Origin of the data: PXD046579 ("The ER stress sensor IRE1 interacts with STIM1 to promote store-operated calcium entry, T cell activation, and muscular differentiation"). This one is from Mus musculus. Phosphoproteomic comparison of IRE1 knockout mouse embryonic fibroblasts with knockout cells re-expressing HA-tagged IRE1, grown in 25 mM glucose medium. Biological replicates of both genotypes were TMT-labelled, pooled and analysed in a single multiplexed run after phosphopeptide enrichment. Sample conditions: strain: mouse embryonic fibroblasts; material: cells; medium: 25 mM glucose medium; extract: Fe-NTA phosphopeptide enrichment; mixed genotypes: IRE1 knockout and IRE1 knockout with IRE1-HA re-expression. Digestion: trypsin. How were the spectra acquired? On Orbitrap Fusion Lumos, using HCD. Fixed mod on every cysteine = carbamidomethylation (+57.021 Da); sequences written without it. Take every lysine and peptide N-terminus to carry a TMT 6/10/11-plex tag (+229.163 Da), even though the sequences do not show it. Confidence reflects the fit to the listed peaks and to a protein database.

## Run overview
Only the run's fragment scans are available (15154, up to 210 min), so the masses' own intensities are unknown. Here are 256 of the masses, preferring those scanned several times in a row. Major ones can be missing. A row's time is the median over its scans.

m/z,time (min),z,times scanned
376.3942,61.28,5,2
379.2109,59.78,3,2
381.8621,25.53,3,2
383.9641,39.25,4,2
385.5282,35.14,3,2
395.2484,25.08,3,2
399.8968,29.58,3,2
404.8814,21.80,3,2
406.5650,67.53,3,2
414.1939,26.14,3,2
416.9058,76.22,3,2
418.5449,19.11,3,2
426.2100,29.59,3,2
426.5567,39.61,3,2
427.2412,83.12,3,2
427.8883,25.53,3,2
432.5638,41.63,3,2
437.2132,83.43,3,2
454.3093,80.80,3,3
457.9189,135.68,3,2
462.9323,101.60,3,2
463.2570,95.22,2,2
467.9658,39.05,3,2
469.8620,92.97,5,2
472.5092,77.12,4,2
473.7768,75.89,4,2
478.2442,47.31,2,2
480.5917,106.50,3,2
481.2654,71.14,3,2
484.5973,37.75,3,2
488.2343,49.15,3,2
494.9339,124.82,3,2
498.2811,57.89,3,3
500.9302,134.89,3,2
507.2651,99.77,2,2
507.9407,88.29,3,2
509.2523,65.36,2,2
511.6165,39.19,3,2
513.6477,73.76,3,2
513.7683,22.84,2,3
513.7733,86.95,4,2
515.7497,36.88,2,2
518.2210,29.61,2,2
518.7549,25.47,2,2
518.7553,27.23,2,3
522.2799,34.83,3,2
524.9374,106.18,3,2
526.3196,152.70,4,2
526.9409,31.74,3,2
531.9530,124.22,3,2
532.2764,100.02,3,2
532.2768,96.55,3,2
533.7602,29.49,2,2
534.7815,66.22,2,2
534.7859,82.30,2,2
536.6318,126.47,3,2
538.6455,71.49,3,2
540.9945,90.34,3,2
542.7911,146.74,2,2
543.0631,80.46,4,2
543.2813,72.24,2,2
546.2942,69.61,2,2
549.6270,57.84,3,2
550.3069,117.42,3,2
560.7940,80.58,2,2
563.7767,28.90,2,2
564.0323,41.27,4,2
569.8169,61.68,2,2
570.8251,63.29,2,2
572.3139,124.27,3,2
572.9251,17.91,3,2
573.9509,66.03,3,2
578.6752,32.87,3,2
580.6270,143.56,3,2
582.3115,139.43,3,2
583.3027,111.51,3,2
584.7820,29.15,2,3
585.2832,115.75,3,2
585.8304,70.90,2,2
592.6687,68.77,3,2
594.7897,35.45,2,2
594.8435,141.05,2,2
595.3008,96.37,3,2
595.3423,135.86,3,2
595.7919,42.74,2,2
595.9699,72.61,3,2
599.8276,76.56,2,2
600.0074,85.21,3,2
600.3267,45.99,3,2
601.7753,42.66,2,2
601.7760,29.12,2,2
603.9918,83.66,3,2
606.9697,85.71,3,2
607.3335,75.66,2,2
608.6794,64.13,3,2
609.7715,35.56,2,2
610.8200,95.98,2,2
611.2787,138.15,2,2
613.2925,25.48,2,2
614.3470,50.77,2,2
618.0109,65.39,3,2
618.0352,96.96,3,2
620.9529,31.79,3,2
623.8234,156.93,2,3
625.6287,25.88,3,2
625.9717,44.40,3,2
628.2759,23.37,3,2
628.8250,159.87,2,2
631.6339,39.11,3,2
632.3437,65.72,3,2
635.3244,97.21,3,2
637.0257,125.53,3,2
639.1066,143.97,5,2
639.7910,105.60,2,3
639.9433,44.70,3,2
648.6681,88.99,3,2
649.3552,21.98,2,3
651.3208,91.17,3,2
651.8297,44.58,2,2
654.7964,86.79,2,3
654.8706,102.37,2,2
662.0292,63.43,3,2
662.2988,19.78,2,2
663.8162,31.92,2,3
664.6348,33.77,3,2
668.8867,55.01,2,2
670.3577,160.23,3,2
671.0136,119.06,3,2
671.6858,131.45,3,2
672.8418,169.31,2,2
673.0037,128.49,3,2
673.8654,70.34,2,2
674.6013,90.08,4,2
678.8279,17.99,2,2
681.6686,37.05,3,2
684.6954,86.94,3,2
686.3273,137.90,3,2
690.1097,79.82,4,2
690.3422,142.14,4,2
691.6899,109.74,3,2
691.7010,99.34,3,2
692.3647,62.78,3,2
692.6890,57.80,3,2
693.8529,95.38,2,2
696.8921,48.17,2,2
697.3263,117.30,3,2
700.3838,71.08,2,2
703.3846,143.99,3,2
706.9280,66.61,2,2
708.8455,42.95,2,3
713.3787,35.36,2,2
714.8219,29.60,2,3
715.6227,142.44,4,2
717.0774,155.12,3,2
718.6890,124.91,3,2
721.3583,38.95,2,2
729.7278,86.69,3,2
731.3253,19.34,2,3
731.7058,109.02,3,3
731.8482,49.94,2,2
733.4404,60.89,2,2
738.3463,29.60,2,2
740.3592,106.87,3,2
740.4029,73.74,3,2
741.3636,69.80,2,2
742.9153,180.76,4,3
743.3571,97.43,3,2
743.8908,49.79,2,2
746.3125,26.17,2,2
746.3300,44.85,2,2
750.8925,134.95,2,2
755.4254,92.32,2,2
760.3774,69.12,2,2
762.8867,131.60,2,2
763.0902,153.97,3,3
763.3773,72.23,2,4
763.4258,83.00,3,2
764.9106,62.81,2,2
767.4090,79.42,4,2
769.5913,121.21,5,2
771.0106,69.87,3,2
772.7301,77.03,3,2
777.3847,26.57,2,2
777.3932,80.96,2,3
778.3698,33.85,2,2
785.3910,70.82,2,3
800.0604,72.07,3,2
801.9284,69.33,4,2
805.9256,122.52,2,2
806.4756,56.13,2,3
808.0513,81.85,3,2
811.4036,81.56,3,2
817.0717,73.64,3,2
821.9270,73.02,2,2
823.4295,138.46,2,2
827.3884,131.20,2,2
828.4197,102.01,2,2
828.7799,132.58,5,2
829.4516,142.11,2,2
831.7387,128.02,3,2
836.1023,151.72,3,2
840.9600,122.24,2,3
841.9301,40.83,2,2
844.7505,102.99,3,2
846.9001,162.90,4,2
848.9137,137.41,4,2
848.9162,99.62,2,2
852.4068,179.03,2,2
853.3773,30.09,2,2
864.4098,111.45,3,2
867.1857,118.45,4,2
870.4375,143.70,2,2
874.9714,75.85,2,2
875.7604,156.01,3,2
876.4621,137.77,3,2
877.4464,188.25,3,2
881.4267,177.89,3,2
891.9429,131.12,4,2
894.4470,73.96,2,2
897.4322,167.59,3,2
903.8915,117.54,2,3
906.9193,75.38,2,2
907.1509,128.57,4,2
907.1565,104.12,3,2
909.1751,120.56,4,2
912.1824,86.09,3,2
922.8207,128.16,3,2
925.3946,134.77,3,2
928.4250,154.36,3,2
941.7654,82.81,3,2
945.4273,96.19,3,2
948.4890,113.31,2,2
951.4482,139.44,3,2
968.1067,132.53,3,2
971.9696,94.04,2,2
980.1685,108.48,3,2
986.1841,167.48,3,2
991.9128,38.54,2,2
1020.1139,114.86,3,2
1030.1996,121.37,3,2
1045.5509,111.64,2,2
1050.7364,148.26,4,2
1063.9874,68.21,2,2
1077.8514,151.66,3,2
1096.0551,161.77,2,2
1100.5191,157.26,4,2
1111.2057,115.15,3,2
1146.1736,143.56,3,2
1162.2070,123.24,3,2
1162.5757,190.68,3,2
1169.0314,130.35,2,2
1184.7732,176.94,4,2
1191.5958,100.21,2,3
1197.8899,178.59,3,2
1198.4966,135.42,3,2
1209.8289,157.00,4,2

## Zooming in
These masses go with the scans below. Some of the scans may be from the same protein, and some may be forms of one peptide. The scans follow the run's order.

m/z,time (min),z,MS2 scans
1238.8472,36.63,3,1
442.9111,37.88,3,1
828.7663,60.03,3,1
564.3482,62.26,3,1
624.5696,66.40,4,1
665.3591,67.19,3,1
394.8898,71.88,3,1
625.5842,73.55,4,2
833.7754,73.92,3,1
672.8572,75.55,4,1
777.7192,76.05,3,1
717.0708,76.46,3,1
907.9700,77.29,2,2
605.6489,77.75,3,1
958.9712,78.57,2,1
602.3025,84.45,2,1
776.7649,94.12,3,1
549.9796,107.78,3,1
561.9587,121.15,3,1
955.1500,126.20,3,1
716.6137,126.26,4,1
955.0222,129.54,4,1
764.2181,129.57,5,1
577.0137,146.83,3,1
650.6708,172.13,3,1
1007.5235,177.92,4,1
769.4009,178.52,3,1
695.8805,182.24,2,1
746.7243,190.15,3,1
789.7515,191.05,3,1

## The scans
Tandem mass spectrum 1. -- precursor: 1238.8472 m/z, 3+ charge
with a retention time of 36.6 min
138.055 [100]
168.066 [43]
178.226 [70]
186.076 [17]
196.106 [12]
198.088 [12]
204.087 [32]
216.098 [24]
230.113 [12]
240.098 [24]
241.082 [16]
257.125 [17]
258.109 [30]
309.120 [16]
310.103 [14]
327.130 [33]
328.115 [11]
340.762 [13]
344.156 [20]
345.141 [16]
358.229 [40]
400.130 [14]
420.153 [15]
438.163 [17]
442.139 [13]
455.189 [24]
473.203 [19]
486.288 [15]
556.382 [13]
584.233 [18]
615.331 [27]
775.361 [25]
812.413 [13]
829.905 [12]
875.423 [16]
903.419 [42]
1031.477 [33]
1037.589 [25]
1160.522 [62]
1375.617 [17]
Fragment annotation: 327.130 is internal QES-H2O, 344.156 is internal SQQ, 345.141 is internal QES, 358.229 is b1, 473.203 is internal QQES, 486.288 is b2, 615.331 is b3, 775.361 is b4, 875.423 is a5, 903.419 is b5, 1031.477 is b6, 1160.522 is b7, 1375.617 is b9
Best hit: QQECQQESQQECQQESQQESQQESQQGSS
Certainty: strong, 90%
Could also be: none close

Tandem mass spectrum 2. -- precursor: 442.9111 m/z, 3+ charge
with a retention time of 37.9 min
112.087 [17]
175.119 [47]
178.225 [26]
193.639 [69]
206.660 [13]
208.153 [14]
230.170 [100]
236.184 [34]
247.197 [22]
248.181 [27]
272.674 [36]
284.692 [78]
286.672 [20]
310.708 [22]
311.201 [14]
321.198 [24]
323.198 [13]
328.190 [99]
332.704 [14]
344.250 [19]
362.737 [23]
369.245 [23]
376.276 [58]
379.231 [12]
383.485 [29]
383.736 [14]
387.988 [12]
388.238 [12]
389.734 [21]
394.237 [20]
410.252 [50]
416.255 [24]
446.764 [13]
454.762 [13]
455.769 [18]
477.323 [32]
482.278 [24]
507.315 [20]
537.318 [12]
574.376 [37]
Fragment annotation: 112.087 is imm R-NH3, 193.639 is b1^2, 230.170 is intact tag, 286.672 is b3^2, 328.190 is b4-H3PO4^2, 376.276 is y1, 410.252 is parent-H3PO4^3, 477.323 is y2, 574.376 is y3
Best hit: RGET[Phospho]PTK
Certainty: very strong, 98%
Could also be: none close

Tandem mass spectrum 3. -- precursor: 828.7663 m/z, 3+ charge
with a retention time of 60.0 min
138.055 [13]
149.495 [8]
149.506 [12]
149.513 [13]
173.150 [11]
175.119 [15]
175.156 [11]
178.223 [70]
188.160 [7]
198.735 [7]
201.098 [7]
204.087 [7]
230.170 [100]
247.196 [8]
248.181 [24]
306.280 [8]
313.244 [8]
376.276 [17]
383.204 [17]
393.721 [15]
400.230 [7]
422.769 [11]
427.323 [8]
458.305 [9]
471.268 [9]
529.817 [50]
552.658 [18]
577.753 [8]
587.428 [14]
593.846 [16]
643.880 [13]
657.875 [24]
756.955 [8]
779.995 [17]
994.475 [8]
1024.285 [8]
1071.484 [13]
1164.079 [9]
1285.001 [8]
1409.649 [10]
Fragment annotation: 175.119 is y1, 230.170 is intact tag, 383.204 is y3-NH3, 400.230 is y3, 422.769 is b3^2, 471.268 is y4, 529.817 is b5^2, 593.846 is b6^2, 657.875 is b7^2, 1071.484 is y9, 1409.649 is y12-NH3
Best hit: EQKVDQQVQDNENAPQR
Certainty: very strong, 99%
Could also be: none close

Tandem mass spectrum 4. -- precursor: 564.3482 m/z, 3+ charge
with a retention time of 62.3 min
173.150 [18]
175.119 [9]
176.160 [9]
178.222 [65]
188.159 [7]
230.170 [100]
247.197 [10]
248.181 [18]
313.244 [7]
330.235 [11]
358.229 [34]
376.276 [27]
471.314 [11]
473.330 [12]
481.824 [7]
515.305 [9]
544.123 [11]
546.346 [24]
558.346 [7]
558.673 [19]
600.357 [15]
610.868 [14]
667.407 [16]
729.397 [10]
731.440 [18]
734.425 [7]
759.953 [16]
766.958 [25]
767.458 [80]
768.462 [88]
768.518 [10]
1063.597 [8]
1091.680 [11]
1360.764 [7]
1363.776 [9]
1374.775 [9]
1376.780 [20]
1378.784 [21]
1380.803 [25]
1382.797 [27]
Fragment annotation: 230.170 is intact tag, 330.235 is a1, 358.229 is b1, 376.276 is y1, 471.314 is b2, 481.824 is y4^2, 546.346 is y5^2, 558.346 is parent-H2O^3, 558.673 is parent-NH3^3, 600.357 is b3, 610.868 is y6^2, 667.407 is y7^2, 729.397 is b4, 1091.680 is y5
Best hit: QIEEQTKK
Certainty: very strong, 99%
Could also be: none close

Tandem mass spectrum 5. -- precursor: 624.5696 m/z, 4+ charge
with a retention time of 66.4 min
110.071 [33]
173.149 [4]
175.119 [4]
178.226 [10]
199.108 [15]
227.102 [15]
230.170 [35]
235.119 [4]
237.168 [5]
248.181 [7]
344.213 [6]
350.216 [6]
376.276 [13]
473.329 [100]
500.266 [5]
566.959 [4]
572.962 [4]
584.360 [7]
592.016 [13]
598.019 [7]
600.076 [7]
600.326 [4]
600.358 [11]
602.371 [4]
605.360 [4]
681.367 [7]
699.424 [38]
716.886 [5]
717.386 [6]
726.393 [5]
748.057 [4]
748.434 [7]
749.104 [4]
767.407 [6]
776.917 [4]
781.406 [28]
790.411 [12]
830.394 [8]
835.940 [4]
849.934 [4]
Fragment annotation: 110.071 is imm H, 199.108 is internal PE-CO, 227.102 is internal PE, 230.170 is intact tag, 235.119 is internal HP, 237.168 is y2^2, 344.213 is b1, 350.216 is y4^2, 376.276 is y1, 473.329 is y2, 500.266 is b3-H3PO4, 584.360 is y3-H2O, 600.076 is parent-H3PO4^4, 600.326 is parent-H3PO4^4 isotope, 602.371 is y3, 681.367 is b9-H3PO4^2, 699.424 is y4, 716.886 is b10-H3PO4^2, 717.386 is b10-H3PO4^2 isotope, 781.406 is b11-H3PO4^2, 830.394 is b11^2, 849.934 is b12-H3PO4^2
Best hit: NS[Phospho]SIKSGSCAEHPEPK
Certainty: very weak, 35%
Could also be: NSS[Phospho]IKSGSCAEHPEPK, very weak, 35%; NSSIKSGS[Phospho]CAEHPEPK, very weak, 15%; NSSIKS[Phospho]GSCAEHPEPK, very weak, 15%

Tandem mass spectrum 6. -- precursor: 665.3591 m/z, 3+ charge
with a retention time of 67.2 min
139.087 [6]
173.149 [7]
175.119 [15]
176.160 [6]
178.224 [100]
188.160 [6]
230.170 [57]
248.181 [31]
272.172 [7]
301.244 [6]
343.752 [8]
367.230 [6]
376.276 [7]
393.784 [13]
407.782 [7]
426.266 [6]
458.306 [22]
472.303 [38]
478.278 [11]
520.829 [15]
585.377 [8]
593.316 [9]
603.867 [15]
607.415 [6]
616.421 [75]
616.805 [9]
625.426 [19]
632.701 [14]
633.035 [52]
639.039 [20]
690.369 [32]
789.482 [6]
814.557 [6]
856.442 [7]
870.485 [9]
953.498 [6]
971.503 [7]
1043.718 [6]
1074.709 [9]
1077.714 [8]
Fragment annotation: 175.119 is y1, 230.170 is intact tag, 272.172 is y2, 301.244 is a1, 343.752 is b2^2, 407.782 is b3^2, 472.303 is b4^2, 520.829 is b5^2, 593.316 is y5, 603.867 is b7-H3PO4^2, 632.701 is parent-H3PO4^3, 690.369 is y6, 814.557 is b3, 856.442 is y8-H3PO4, 953.498 is y9-H3PO4
Best hit: VKQEPPS[Phospho]PPHSPR
Certainty: very strong, 99%
Could also be: none close

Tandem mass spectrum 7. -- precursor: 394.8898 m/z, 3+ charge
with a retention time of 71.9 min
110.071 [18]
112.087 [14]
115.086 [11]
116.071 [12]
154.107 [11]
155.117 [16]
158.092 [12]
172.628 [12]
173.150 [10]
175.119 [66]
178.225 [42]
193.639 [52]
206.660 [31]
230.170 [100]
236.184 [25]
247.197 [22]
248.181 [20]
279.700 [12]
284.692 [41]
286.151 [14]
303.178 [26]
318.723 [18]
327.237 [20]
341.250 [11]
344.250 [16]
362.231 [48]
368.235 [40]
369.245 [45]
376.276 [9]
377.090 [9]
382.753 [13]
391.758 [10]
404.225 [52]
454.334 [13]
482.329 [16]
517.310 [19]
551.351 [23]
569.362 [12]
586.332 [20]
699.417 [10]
Fragment annotation: 112.087 is imm R-NH3, 158.092 is y1-NH3, 175.119 is y1, 193.639 is b1^2, 230.170 is intact tag, 284.692 is b3-H3PO4^2, 286.151 is y2-NH3, 303.178 is y2, 362.231 is parent-H3PO4^3, 391.758 is b5-H3PO4^2, 404.225 is y3, 482.329 is b2-NH3, 517.310 is y4, 586.332 is y5-H3PO4, 699.417 is y6-H3PO4
Best hit: RLS[Phospho]LTQR
Certainty: very strong, 99%
Could also be: none close

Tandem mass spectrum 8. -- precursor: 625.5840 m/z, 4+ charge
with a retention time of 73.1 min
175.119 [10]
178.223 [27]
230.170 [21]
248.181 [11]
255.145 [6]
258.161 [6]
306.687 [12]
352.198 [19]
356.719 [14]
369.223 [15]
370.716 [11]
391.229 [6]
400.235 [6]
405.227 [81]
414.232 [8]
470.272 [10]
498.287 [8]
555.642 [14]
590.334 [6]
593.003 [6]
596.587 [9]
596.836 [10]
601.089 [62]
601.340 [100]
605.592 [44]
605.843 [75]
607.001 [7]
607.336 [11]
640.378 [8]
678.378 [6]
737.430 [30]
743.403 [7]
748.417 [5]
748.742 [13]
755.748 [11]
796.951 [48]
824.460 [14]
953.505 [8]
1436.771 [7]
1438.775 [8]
Fragment annotation: 175.119 is y1, 230.170 is intact tag, 255.145 is y2-NH3, 258.161 is b2^2, 306.687 is b3^2, 352.198 is y3-NH3, 369.223 is y3, 370.716 is b4^2, 405.227 is b5-H3PO4^2, 470.272 is y4, 498.287 is b2-NH3, 601.089 is parent-H3PO4^4, 601.340 is parent-H3PO4^4 isotope, 640.378 is y6, 737.430 is y7, 796.951 is y13^2, 824.460 is y8, 953.505 is y9
Best hit: ERPQS[Phospho]PGKQESPGITPPR
Certainty: very strong, 99%
Could also be: none close

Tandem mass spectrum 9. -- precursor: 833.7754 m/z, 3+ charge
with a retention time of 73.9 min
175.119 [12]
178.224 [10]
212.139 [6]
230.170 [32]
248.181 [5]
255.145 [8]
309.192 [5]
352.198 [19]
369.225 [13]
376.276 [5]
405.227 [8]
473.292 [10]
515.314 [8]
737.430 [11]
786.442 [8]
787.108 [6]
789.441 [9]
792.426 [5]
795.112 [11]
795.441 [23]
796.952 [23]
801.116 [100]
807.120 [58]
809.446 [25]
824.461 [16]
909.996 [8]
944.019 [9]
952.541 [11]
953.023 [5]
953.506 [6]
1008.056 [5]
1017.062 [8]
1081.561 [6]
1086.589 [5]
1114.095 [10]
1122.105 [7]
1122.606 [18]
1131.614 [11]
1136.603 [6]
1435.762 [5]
The same neutral mass as scan 8, at another charge. The peaks in common include scan 8's y1, y3, y7, y8, y9 and y13^2.
Fragment annotation: 175.119 is y1, 230.170 is intact tag, 255.145 is y2-NH3, 352.198 is y3-NH3, 369.225 is y3, 405.227 is b5-H3PO4^2, 515.314 is b2, 737.430 is y7, 789.441 is b10-H3PO4^2, 796.952 is y13^2, 801.116 is parent-H3PO4^3, 809.446 is b5-H3PO4, 824.461 is y8, 909.996 is b13-H3PO4^2, 944.019 is y16-H3PO4^2, 953.506 is y9, 1017.062 is b15-H3PO4^2, 1081.561 is y10
Best hit: ERPQS[Phospho]PGKQESPGITPPR
Certainty: very strong, 99%
Could also be: none close

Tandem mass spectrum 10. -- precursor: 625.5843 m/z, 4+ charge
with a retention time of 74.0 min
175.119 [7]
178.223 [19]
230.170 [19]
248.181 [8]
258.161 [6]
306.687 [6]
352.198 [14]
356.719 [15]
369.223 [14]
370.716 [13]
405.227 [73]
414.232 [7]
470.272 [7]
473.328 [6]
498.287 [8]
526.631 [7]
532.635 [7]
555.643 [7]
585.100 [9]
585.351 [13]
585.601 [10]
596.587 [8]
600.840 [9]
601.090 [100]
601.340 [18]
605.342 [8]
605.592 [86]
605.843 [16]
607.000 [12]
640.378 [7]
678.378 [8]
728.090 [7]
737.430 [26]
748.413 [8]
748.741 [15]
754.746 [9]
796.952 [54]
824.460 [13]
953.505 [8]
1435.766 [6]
Same precursor as scan 8. Recurring here: scan 8's y1, y3, y4, y6, y7, y8, y9 and y13^2.
Fragment annotation: 175.119 is y1, 230.170 is intact tag, 258.161 is b2^2, 306.687 is b3^2, 352.198 is y3-NH3, 369.223 is y3, 370.716 is b4^2, 405.227 is b5-H3PO4^2, 470.272 is y4, 498.287 is b2-NH3, 601.090 is parent-H3PO4^4, 601.340 is parent-H3PO4^4 isotope, 640.378 is y6, 737.430 is y7, 796.952 is y13^2, 824.460 is y8, 953.505 is y9
Best hit: ERPQS[Phospho]PGKQESPGITPPR
Certainty: very strong, 99%
Could also be: none close

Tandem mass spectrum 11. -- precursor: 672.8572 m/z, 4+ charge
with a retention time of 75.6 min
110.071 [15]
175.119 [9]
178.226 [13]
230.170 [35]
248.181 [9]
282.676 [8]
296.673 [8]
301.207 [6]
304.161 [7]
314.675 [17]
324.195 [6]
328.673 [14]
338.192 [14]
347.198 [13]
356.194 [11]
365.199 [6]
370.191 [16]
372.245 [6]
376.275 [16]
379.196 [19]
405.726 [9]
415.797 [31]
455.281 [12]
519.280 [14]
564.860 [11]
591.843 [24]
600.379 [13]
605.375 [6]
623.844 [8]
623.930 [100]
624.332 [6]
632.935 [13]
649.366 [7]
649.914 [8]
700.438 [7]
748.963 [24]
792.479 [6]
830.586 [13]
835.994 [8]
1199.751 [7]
Fragment annotation: 110.071 is imm H, 230.170 is intact tag, 301.207 is b1, 328.673 is b4^2, 370.191 is b5-H2O^2, 372.245 is b2, 376.275 is y1, 379.196 is b5^2, 415.797 is y3^2, 455.281 is b3-CH4SO, 519.280 is b3, 564.860 is y6-H3PO4^2, 600.379 is y7-H3PO4^2, 649.366 is y7^2, 649.914 is y8-H3PO4^2, 700.438 is y9-H3PO4^2, 748.963 is y10-H3PO4^2, 792.479 is y11-H3PO4^2, 830.586 is y3, 835.994 is y12-H3PO4^2, 1199.751 is y7-H3PO4
Best hit: AAM[Oxidation]HTYSSPTVATQS[Phospho]PKK
Certainty: strong, 85%
Could also be: AAM[Oxidation]HTYSSPTVAT[Phospho]QSPKK, very weak, 15%

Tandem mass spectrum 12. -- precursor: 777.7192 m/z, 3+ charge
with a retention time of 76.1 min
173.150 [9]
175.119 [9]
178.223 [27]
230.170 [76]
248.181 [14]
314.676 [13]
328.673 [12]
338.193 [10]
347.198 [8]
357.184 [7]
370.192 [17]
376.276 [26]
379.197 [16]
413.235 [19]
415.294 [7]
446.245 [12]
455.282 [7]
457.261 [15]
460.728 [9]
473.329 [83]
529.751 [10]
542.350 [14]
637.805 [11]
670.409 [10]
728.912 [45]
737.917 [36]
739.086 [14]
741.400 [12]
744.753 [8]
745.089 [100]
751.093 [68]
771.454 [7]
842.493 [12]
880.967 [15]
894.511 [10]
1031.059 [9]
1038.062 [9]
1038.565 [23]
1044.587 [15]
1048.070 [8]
Relative to scan 11, the neutral mass is about 357.26 Da lighter. The peaks in common include scan 11's b4^2, b5^2 and y1. Shifted by that mass: that scan's y3 to 473.329 (y2 here).
Fragment annotation: 230.170 is intact tag, 328.673 is b4^2, 370.192 is b5-H2O^2, 376.276 is y1, 379.197 is b5^2, 455.282 is b3-CH4SO, 460.728 is b6^2, 473.329 is y2, 542.350 is y3-H3PO4, 637.805 is b10-H2O^2, 670.409 is y4-H3PO4, 771.454 is y5-H3PO4, 842.493 is y6-H3PO4
Best hit: AAM[Oxidation]HTYSSPTVATQS[Phospho]PK
Certainty: very strong, 98%
Could also be: none close

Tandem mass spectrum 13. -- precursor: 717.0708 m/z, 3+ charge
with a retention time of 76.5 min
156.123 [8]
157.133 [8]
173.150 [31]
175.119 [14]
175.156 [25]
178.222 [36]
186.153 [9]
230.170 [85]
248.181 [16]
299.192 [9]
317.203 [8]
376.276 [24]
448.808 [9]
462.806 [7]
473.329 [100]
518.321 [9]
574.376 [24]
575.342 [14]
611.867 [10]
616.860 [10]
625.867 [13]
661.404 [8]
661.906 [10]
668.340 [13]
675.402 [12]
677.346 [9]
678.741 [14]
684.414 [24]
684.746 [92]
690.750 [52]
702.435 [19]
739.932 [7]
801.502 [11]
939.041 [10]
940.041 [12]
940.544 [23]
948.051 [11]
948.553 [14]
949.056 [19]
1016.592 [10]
Fragment annotation: 230.170 is intact tag, 376.276 is y1, 473.329 is y2, 518.321 is b5-H3PO4^2, 574.376 is y3, 575.342 is b6-H3PO4^2, 625.867 is b7-H3PO4^2, 675.402 is b8-H3PO4^2, 684.414 is parent-H3PO4^3, 702.435 is y4, 801.502 is y5, 1016.592 is y7
Best hit: S[Phospho]IKHENTVQTPK
Certainty: very strong, 98%
Could also be: none close

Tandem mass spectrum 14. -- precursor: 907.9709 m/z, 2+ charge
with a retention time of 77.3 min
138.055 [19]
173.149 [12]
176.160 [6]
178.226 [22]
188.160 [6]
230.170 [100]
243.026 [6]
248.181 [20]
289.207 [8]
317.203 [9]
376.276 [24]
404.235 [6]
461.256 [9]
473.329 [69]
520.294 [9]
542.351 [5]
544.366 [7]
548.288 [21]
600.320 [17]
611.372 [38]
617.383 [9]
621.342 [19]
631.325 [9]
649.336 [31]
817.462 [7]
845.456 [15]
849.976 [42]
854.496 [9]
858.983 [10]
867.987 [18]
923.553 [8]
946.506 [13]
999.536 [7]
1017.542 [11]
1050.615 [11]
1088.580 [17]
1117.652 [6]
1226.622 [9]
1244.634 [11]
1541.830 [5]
Fragment annotation: 230.170 is intact tag, 289.207 is a1, 317.203 is b1, 376.276 is y1, 404.235 is b2, 461.256 is b3, 473.329 is y2, 520.294 is a4, 542.351 is y3-H3PO4, 548.288 is b4, 621.342 is a5, 631.325 is b5-H2O, 649.336 is b5, 817.462 is a7, 845.456 is b7, 858.983 is parent-H3PO4^2, 946.506 is b8, 999.536 is b9-H2O, 1017.542 is b9, 1088.580 is b10, 1244.634 is b12-H3PO4
Best hit: SSGSTPVTAASS[Phospho]PK
Certainty: strong, 95%
Could also be: none close

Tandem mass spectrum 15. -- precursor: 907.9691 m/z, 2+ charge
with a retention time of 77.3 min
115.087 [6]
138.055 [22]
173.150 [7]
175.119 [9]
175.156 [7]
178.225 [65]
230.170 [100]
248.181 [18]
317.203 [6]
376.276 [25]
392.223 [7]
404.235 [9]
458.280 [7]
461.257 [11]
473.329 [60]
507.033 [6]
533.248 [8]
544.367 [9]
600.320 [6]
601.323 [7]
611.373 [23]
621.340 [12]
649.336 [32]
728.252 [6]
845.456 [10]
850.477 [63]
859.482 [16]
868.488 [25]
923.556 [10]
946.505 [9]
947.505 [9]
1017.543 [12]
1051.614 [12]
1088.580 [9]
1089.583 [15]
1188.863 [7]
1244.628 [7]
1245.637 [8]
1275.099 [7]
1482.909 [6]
Same precursor as scan 14 and at about the same time. The peaks in common include that scan's b3, b5, b7, b8, b9, b10, y1 and y2.
Fragment annotation: 230.170 is intact tag, 317.203 is b1, 376.276 is y1, 404.235 is b2, 461.257 is b3, 473.329 is y2, 621.340 is a5, 649.336 is b5, 845.456 is b7, 946.505 is b8, 947.505 is b8 isotope, 1017.543 is b9, 1088.580 is b10, 1244.628 is b12-H3PO4, 1245.637 is b12-H3PO4 isotope
Best hit: SSGSTPVTAASS[Phospho]PK
Certainty: strong, 90%
Could also be: SSGSTPVTAAS[Phospho]SPK, very weak, 10%

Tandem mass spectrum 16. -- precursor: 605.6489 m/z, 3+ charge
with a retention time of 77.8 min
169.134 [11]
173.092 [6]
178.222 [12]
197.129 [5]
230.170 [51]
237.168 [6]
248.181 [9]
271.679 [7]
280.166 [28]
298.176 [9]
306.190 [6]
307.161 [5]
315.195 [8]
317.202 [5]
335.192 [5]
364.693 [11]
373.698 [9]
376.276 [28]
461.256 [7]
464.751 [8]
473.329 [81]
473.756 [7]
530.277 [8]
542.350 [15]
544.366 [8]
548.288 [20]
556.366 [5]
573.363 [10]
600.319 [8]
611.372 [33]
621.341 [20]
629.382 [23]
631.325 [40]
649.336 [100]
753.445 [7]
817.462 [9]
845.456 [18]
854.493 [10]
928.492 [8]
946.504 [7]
The same neutral mass as scan 15, in a different charge state and at about the same time. Recurring here: scan 15's b1, b3, b5, b7, b8, y1 and y2.
Fragment annotation: 169.134 is internal PV-CO, 173.092 is internal TA, 197.129 is internal PV, 230.170 is intact tag, 237.168 is y2^2, 271.679 is y3-H3PO4^2, 280.166 is internal TPV-H2O, 298.176 is internal TPV, 315.195 is y4-H3PO4^2, 317.202 is b1, 376.276 is y1, 461.256 is b3, 473.329 is y2, 530.277 is b4-H2O, 542.350 is y3-H3PO4, 548.288 is b4, 621.341 is a5, 629.382 is y4-H3PO4, 631.325 is b5-H2O, 649.336 is b5, 817.462 is a7, 845.456 is b7, 928.492 is b8-H2O, 946.504 is b8
Best hit: SSGSTPVTAASS[Phospho]PK
Certainty: very strong, 98%
Could also be: none close

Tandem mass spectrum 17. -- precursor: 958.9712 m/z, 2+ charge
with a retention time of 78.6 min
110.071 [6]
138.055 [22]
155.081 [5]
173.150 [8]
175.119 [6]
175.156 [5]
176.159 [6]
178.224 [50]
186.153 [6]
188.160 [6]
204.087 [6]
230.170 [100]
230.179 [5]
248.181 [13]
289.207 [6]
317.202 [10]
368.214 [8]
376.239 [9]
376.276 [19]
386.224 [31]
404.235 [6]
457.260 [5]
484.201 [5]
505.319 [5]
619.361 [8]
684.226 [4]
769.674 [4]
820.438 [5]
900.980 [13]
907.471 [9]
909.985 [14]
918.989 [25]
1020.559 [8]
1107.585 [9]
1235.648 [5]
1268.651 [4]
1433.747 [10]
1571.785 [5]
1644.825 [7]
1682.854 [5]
Fragment annotation: 230.170 is intact tag, 289.207 is a1, 317.202 is b1, 376.276 is y1, 386.224 is b2-H3PO4, 484.201 is b2, 505.319 is y2, 619.361 is y3, 820.438 is y5, 907.471 is y6, 909.985 is parent-H3PO4^2, 1020.559 is y7, 1107.585 is y8, 1235.648 is y9, 1433.747 is y11
Best hit: SS[Phospho]PTQSLSNSNEK
Certainty: strong, 95%
Could also be: none close

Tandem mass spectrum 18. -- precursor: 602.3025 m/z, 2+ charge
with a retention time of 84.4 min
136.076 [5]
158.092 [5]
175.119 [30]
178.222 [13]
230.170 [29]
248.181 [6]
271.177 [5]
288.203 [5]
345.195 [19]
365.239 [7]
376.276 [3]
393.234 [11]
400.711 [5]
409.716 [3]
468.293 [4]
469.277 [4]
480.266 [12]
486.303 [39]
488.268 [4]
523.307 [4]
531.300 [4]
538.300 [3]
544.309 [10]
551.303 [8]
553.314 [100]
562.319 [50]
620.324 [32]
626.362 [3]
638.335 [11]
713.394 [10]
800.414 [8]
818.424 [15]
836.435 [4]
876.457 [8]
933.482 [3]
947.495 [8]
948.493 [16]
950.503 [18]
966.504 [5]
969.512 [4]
Fragment annotation: 136.076 is imm Y, 158.092 is y1-NH3, 175.119 is y1, 230.170 is intact tag, 271.177 is y2-NH3, 288.203 is y2, 365.239 is a1, 393.234 is b1, 468.293 is y4-H2O, 469.277 is y4-NH3, 480.266 is b2, 486.303 is y4, 523.307 is a3, 551.303 is b3, 553.314 is parent-H3PO4^2, 620.324 is b4-H3PO4, 626.362 is y6-H3PO4, 713.394 is y7-H3PO4, 818.424 is b6-H3PO4
Best hit: YSAS[Phospho]PTLR
Certainty: very strong, 98%
Could also be: none close

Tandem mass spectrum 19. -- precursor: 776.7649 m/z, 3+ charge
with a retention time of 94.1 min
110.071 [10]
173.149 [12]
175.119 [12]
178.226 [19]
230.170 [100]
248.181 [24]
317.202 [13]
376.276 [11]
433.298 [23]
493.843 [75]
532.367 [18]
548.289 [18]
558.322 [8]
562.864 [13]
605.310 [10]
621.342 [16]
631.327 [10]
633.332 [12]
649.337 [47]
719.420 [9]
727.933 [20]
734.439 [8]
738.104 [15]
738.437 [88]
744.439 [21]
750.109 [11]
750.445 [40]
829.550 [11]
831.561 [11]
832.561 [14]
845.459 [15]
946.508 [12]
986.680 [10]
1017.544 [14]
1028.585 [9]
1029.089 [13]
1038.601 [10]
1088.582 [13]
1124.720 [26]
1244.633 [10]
Relative to scan 14, this peptide measures about 513.35 Da heavier. Recurring here: that scan's b1, b4, b5, b7, b8, b9, b10 and y1. Moved by the same mass: scan 14's y2 to 986.680 (y5 here).
Fragment annotation: 230.170 is intact tag, 317.202 is b1, 376.276 is y1, 433.298 is y2, 493.843 is y5^2, 532.367 is y3, 548.289 is b4, 621.342 is a5, 631.327 is b5-H2O, 649.337 is b5, 845.459 is b7, 946.508 is b8, 986.680 is y5, 1017.544 is b9, 1088.582 is b10, 1244.633 is b12-H3PO4
Best hit: SSGSTPVTAASS[Phospho]PKVGK
Certainty: strong, 90%
Could also be: SSGSTPVTAAS[Phospho]SPKVGK, very weak, 10%

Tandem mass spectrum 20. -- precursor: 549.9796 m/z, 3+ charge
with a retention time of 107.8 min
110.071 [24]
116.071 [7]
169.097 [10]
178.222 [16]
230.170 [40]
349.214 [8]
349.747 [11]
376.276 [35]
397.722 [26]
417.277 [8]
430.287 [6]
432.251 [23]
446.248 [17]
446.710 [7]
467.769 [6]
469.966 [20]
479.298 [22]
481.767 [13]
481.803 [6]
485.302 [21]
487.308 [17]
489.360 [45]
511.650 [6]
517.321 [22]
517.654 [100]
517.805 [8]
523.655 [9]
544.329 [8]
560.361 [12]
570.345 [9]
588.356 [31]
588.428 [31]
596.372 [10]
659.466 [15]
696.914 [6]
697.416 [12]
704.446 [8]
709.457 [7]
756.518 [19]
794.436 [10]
Fragment annotation: 110.071 is imm H, 169.097 is internal PA, 230.170 is intact tag, 376.276 is y1, 397.722 is b6-H3PO4^2, 430.287 is b2, 446.248 is b7-H3PO4^2, 446.710 is b6^2, 481.767 is b8-H3PO4^2, 481.803 is y7-H3PO4^2, 487.308 is b3, 489.360 is y2, 517.321 is parent-H3PO4^3, 560.361 is a4, 570.345 is b4-H2O, 588.356 is b4, 588.428 is y3, 659.466 is y4, 756.518 is y5, 794.436 is b6-H3PO4
Best hit: SLGTHS[Phospho]PAVLK
Certainty: very strong, 99%
Could also be: none close

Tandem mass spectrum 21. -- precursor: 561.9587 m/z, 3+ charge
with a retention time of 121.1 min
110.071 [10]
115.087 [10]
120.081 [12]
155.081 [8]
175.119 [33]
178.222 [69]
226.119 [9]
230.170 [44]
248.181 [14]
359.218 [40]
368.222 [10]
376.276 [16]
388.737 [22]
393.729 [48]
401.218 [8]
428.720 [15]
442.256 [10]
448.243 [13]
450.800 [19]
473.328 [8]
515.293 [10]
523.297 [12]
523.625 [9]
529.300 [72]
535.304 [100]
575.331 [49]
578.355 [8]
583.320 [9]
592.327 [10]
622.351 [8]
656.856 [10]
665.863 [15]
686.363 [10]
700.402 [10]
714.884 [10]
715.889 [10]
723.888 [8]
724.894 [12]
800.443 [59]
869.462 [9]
Fragment annotation: 120.081 is imm F, 155.081 is internal PG, 175.119 is y1, 226.119 is internal PQ, 230.170 is intact tag, 359.218 is b4^2, 393.729 is b5-H3PO4^2, 401.218 is internal PGFV, 442.256 is b6-H3PO4^2, 448.243 is b2, 529.300 is parent-H3PO4^3, 575.331 is y5, 583.320 is b9-H3PO4^2, 656.856 is b10-H3PO4^2, 686.363 is y6-NH3, 700.402 is b4-NH3, 800.443 is y7, 869.462 is y8-H3PO4
Best hit: MSLRS[Phospho]PQPGFVR
Certainty: very strong, 99%
Could also be: none close

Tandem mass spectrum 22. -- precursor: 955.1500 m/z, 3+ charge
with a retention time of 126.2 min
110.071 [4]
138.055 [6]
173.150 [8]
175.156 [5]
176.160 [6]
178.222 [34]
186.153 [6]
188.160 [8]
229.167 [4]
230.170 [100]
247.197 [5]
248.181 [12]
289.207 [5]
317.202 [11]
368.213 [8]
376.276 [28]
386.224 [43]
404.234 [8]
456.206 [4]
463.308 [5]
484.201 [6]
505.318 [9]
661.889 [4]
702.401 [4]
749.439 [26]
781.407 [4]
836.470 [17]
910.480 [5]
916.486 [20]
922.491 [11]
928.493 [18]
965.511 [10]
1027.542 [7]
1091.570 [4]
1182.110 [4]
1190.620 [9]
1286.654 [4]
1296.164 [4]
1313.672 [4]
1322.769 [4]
Against scan 17, the neutral mass is about 946.50 Da heavier. The peaks in common include scan 17's b1, b2, y1 and y2.
Fragment annotation: 230.170 is intact tag, 289.207 is a1, 317.202 is b1, 376.276 is y1, 386.224 is b2-H3PO4, 456.206 is a2, 484.201 is b2, 505.318 is y2, 661.889 is y7^2, 749.439 is y4, 836.470 is y5, 922.491 is parent-H3PO4^3, 965.511 is y6, 1027.542 is y14^2, 1091.570 is y15^2, 1182.110 is y17-NH3^2, 1190.620 is y17^2, 1322.769 is y7
Best hit: SS[Phospho]PTQSLSNSNEKESPFEK
Certainty: strong, 90%
Could also be: SSPT[Phospho]QSLSNSNEKESPFEK, very weak, 5%

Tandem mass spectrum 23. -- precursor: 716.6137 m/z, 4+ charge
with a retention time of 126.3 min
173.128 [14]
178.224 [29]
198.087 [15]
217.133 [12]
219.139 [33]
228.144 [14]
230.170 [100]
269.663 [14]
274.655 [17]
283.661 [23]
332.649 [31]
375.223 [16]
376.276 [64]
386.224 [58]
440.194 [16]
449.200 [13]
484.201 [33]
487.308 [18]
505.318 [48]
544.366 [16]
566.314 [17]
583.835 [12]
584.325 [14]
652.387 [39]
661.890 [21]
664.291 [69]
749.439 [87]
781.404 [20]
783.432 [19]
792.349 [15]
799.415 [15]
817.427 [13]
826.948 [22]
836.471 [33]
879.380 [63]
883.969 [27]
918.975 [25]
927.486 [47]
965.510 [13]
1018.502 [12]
The same neutral mass as scan 22, at another charge and at about the same time. Recurring here: scan 22's b2, y1, y2, y4, y5, y6 and y7^2.
Fragment annotation: 230.170 is intact tag, 375.223 is y4^2, 376.276 is y1, 386.224 is b2-H3PO4, 484.201 is b2, 487.308 is y2-H2O, 505.318 is y2, 584.325 is b4-H3PO4, 652.387 is y3, 661.890 is y7^2, 664.291 is b4-H2O, 749.439 is y4, 783.432 is y9^2, 792.349 is b5-H2O, 799.415 is b6-H3PO4, 826.948 is y10^2, 836.471 is y5, 879.380 is b6-H2O, 883.969 is y11^2, 918.975 is y12-NH3^2, 927.486 is y12^2, 965.510 is y6
Best hit: SS[Phospho]PTQSLSNSNEKESPFEK
Certainty: strong, 85%
Could also be: S[Phospho]SPTQSLSNSNEKESPFEK, very weak, 15%

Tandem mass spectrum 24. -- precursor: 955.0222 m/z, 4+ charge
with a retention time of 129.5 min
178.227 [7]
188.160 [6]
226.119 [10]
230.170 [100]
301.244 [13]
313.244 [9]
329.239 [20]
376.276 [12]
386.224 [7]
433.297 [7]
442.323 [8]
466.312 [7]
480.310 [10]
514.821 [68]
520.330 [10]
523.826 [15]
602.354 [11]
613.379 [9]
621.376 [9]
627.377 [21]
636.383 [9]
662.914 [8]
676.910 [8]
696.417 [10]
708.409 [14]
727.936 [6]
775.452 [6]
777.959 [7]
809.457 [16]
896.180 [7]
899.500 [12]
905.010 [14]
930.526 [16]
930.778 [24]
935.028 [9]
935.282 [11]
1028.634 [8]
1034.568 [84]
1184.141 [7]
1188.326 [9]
Fragment annotation: 226.119 is internal PQ, 230.170 is intact tag, 301.244 is a1, 329.239 is b1, 376.276 is y1, 433.297 is y2, 442.323 is b2, 480.310 is b4^2, 514.821 is b5-H3PO4^2, 520.330 is y3, 602.354 is b3, 621.376 is y4, 627.377 is b7-H3PO4^2, 676.910 is b8-H3PO4^2, 696.417 is y9^2, 708.409 is y5, 777.959 is b10-H3PO4^2, 809.457 is y6, 899.500 is b12-H3PO4^2, 905.010 is y13^2, 930.526 is parent-H3PO4^4, 930.778 is parent-H3PO4^4 isotope, 1028.634 is b5-H3PO4, 1034.568 is y8, 1184.141 is y18^2
Best hit: VLCKS[Phospho]PQVTTENITTNTKPQTSTSGK
Certainty: very strong, 99%
Could also be: none close

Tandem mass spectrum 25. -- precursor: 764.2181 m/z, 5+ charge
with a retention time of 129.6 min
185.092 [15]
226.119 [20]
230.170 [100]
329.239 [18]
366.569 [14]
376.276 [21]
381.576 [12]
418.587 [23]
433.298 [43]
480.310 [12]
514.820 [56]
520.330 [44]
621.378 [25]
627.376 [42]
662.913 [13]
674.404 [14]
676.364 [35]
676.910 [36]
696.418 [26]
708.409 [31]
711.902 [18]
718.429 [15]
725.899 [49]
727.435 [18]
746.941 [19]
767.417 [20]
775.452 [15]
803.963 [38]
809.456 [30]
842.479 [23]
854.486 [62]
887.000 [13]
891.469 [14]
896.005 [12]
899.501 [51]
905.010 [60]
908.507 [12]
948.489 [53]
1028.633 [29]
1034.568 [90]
Same neutral mass as scan 24, in a different charge state and at about the same time. Recurring here: that scan's y2, y3, y4, y5, y6, y8, y9^2 and y13^2.
Fragment annotation: 226.119 is internal PQ, 230.170 is intact tag, 329.239 is b1, 376.276 is y1, 433.298 is y2, 480.310 is b4^2, 514.820 is b5-H3PO4^2, 520.330 is y3, 621.378 is y4, 627.376 is b7-H3PO4^2, 674.404 is internal TNTK, 676.364 is b7^2, 676.910 is b8-H3PO4^2, 696.418 is y9^2, 708.409 is y5, 725.899 is b8^2, 727.435 is b9-H3PO4^2, 746.941 is y10^2, 767.417 is b9-H2O^2, 803.963 is y11^2, 809.456 is y6, 842.479 is b11-H3PO4^2, 854.486 is y12^2, 891.469 is b11^2, 896.005 is y13-H2O^2, 899.501 is b12-H3PO4^2, 905.010 is y13^2, 948.489 is b12^2, 1028.633 is b5-H3PO4, 1034.568 is y8
Best hit: VLCKS[Phospho]PQVTTENITTNTKPQTSTSGK
Certainty: very strong, 99%
Could also be: none close

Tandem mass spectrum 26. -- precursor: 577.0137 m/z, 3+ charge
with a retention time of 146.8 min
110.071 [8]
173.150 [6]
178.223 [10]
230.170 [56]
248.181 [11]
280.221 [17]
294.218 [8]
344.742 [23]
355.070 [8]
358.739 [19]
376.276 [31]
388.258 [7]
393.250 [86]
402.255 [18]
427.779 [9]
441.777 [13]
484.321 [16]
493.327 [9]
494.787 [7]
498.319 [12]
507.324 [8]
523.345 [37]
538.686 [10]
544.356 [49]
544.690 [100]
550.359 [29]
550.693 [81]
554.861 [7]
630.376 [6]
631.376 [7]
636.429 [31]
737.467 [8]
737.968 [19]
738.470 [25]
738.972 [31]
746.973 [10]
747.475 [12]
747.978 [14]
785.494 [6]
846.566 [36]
Fragment annotation: 230.170 is intact tag, 294.218 is b1^2, 358.739 is b2^2, 376.276 is y1, 393.250 is b3-H3PO4^2, 441.777 is b4-H3PO4^2, 498.319 is b5-H3PO4^2, 523.345 is y2, 544.356 is parent-H3PO4^3, 554.861 is b6-H3PO4^2, 636.429 is y3, 785.494 is b3-H3PO4, 846.566 is y5
Best hit: KES[Phospho]PLLFK
Certainty: very strong, 99%
Could also be: none close

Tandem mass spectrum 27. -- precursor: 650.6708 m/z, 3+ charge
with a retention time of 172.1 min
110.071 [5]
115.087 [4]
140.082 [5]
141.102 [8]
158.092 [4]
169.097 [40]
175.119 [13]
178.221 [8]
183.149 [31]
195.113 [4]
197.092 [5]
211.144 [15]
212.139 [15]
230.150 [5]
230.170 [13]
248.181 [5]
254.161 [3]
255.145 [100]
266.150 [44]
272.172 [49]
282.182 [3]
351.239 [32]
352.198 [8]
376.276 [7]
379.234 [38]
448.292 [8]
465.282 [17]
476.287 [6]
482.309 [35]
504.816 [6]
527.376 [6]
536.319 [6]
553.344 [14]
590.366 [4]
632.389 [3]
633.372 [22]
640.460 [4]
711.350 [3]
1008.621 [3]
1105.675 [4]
Fragment annotation: 110.071 is imm H, 158.092 is y1-NH3, 175.119 is y1, 230.170 is intact tag, 527.376 is b3, 640.460 is b4, 711.350 is y5
Best hit: ILALCMGNHELYMR
Certainty: strong, 90%
Could also be: none close

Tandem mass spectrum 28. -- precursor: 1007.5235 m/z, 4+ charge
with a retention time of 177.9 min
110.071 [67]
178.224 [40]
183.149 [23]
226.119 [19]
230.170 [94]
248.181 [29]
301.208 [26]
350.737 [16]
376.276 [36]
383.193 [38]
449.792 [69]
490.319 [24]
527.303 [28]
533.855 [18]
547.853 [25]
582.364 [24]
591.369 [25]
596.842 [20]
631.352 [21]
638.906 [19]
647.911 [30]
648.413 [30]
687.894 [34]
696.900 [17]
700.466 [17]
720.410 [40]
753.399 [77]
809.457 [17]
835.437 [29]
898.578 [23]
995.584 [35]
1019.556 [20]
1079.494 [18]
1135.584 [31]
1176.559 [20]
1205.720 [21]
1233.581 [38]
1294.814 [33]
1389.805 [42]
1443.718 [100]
Fragment annotation: 110.071 is imm H, 226.119 is internal PQ, 230.170 is intact tag, 376.276 is y1, 449.792 is b4-H3PO4^2, 490.319 is y2, 547.853 is b6-H3PO4^2, 591.369 is b7-H3PO4^2, 596.842 is b6^2, 631.352 is b7-H2O^2, 647.911 is b8-H3PO4^2, 648.413 is b8-H3PO4^2 isotope, 687.894 is b8-H2O^2, 696.900 is b8^2, 720.410 is y4, 809.457 is b10^2, 835.437 is y5, 898.578 is b4-H3PO4, 1019.556 is b15-H3PO4^2, 1176.559 is y8, 1233.581 is y9, 1294.814 is b8-H3PO4, 1443.718 is y11
Best hit: EKIS[Phospho]PVSLPQCATGEVVHIPIGPEDDTENK
Certainty: strong, 90%
Could also be: none close

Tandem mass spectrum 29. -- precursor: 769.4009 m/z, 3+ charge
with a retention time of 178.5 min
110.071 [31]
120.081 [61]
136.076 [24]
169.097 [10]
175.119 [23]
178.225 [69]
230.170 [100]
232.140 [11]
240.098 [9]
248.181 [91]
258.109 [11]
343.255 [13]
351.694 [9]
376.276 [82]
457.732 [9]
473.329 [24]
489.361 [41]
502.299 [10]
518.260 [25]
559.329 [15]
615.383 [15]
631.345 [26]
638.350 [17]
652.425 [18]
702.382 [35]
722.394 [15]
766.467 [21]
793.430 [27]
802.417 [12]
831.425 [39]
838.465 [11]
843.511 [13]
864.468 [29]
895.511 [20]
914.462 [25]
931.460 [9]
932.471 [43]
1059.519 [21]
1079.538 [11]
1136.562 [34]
Fragment annotation: 120.081 is imm F, 136.076 is imm Y, 230.170 is intact tag, 240.098 is internal QE-H2O, 258.109 is internal QE, 376.276 is y1, 489.361 is y2, 518.260 is b2, 631.345 is b3, 652.425 is y3, 702.382 is b4, 766.467 is y4, 831.425 is b5, 895.511 is y5, 914.462 is b6-H2O, 932.471 is b6, 1079.538 is b7, 1136.562 is b8
Best hit: CQIAETFGFQENYIK
Certainty: very strong, 99%
Could also be: none close

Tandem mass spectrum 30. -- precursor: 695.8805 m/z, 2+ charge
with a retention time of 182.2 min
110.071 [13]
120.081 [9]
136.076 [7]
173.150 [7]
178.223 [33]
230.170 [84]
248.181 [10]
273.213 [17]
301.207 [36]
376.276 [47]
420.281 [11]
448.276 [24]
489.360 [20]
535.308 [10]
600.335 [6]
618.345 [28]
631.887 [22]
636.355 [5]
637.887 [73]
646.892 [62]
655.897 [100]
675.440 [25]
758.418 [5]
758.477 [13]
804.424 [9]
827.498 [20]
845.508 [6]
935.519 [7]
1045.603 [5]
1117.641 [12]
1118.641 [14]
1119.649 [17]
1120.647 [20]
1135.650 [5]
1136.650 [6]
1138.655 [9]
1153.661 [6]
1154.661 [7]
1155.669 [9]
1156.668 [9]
Fragment annotation: 120.081 is imm F, 230.170 is intact tag, 273.213 is a1, 301.207 is b1, 376.276 is y1, 420.281 is a2, 448.276 is b2, 489.360 is y2, 535.308 is b3, 618.345 is b4-H3PO4, 646.892 is parent-H3PO4^2, 675.440 is y3, 758.477 is y4-H3PO4, 804.424 is b5-H3PO4, 845.508 is y5-H3PO4
Best hit: AFST[Phospho]WLK
Certainty: very strong, 99%
Could also be: none close

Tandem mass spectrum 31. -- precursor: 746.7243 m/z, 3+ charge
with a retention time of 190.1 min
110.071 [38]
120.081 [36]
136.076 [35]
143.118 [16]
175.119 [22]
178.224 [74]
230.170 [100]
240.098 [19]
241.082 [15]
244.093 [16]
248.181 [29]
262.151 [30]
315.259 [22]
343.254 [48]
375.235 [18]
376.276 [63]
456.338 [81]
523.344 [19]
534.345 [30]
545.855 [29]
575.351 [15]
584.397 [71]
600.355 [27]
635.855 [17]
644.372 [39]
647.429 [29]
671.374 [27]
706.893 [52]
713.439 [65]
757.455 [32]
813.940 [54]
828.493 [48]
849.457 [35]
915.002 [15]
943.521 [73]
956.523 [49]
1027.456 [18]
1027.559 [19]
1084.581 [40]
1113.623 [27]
Fragment annotation: 175.119 is y1, 230.170 is intact tag, 244.093 is internal QD, 262.151 is y2, 315.259 is a1, 343.254 is b1, 375.235 is y3, 456.338 is b2, 575.351 is y5, 584.397 is b3, 644.372 is y6-H3PO4, 713.439 is b4, 757.455 is y7-H3PO4, 828.493 is y8-H3PO4, 943.521 is y9-H3PO4, 956.523 is b6, 1027.559 is b7, 1084.581 is b8, 1113.623 is y11-H3PO4
Best hit: IIQEQDAGLDALS[Phospho]SIISR
Certainty: strong, 90%
Could also be: IIQEQDAGLDALSS[Phospho]IISR, very weak, 10%

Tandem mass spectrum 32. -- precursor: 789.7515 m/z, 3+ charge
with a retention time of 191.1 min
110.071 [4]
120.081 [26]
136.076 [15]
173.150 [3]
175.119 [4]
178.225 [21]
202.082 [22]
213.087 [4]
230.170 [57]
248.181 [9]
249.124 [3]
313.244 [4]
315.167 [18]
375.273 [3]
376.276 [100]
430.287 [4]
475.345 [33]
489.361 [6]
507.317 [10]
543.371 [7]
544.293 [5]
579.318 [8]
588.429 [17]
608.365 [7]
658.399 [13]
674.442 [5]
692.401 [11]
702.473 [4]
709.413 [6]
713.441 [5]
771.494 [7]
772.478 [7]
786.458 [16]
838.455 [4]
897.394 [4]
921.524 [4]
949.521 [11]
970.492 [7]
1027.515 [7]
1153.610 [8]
Fragment annotation: 120.081 is imm F, 136.076 is imm Y, 230.170 is intact tag, 376.276 is y1, 430.287 is b2, 507.317 is y2, 543.371 is b3, 608.365 is y3, 658.399 is b4, 709.413 is y4, 786.458 is b5, 838.455 is y5, 921.524 is a6, 949.521 is b6, 1153.610 is b8
Best hit: SLIDQYFGVEFETTMK as its M+1 isotope
Certainty: very strong, 99%
Could also be: none close

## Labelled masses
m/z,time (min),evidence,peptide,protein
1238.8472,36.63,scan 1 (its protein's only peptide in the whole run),QQECQQESQQECQQESQQESQQESQQGSS,S100a16 (rests on one peptide)
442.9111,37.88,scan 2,RGET[Phospho]PTK,Mki67
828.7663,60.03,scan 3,EQKVDQQVQDNENAPQR,Mki67
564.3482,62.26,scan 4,QIEEQTKK,Msn
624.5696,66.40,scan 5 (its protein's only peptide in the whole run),NS[Phospho]SIKSGSCAEHPEPK (site uncertain),Raph1 (rests on one peptide)
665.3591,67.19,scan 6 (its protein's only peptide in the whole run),VKQEPPS[Phospho]PPHSPR,Hsf1 (rests on one peptide)
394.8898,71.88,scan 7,RLS[Phospho]LTQR,Mki67
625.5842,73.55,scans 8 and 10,ERPQS[Phospho]PGKQESPGITPPR,Mki67
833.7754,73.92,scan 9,ERPQS[Phospho]PGKQESPGITPPR,Mki67
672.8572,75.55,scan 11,AAM[Oxidation]HTYSSPTVATQS[Phospho]PKK (site uncertain),Ddx20
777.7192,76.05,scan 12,AAM[Oxidation]HTYSSPTVATQS[Phospho]PK,Ddx20
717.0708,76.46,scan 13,S[Phospho]IKHENTVQTPK,Mki67
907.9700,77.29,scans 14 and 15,SSGSTPVTAASS[Phospho]PK,Mki67
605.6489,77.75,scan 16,SSGSTPVTAASS[Phospho]PK,Mki67
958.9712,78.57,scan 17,SS[Phospho]PTQSLSNSNEK,Mki67
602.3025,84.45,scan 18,YSAS[Phospho]PTLR,Mki67
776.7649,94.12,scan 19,SSGSTPVTAASS[Phospho]PKVGK (site uncertain),Mki67
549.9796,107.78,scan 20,SLGTHS[Phospho]PAVLK,Mki67
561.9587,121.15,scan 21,MSLRS[Phospho]PQPGFVR,Mki67
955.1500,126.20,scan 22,SS[Phospho]PTQSLSNSNEKESPFEK (site uncertain),Mki67
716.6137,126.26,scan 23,SS[Phospho]PTQSLSNSNEKESPFEK (site uncertain),Mki67
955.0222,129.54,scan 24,VLCKS[Phospho]PQVTTENITTNTKPQTSTSGK,Mki67
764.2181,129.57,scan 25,VLCKS[Phospho]PQVTTENITTNTKPQTSTSGK,Mki67
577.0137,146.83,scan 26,KES[Phospho]PLLFK,Msn
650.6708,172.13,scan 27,ILALCMGNHELYMR,Msn (or a close relative)
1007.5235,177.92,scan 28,EKIS[Phospho]PVSLPQCATGEVVHIPIGPEDDTENK,Mki67
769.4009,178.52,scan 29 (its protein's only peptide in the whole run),CQIAETFGFQENYIK,Nub1 (rests on one peptide)
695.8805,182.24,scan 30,AFST[Phospho]WLK,Msn
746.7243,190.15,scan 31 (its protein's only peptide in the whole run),IIQEQDAGLDALS[Phospho]SIISR (site uncertain),Stx8 (rests on one peptide)
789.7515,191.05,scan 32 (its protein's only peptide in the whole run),SLIDQYFGVEFETTMK as its M+1 isotope,Usp14 (rests on one peptide)

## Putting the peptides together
- Scans 2, 3, 7, 8, 9, 10, 13, 14, 15, 16, 17, 18, 19, 20, 21, 22, 23, 24, 25 and 28: 14 peptides of Proliferation marker protein Ki-67 (Mki67, E9PVX6). These scans cover residues 212-230, 276-292, 402-408, 489-495, 498-508, 513-530, 764-771, 774-785, 851-867, 996-1021, 1700-1711 and 1731-1760 of its 3177 residues.
- Scans 4, 26, 27 and 30: 4 peptides of Moesin (Msn, P26041). These scans cover residues 54-60, 72-79, 280-293 and 353-360 of its 577 residues. 1 of the peptides could also come from a close relative.
- Scans 11 and 12: 2 peptides of Probable ATP-dependent RNA helicase DDX20 (Ddx20, Q9JJY4). These scans cover residues 458-475 of its 825 residues.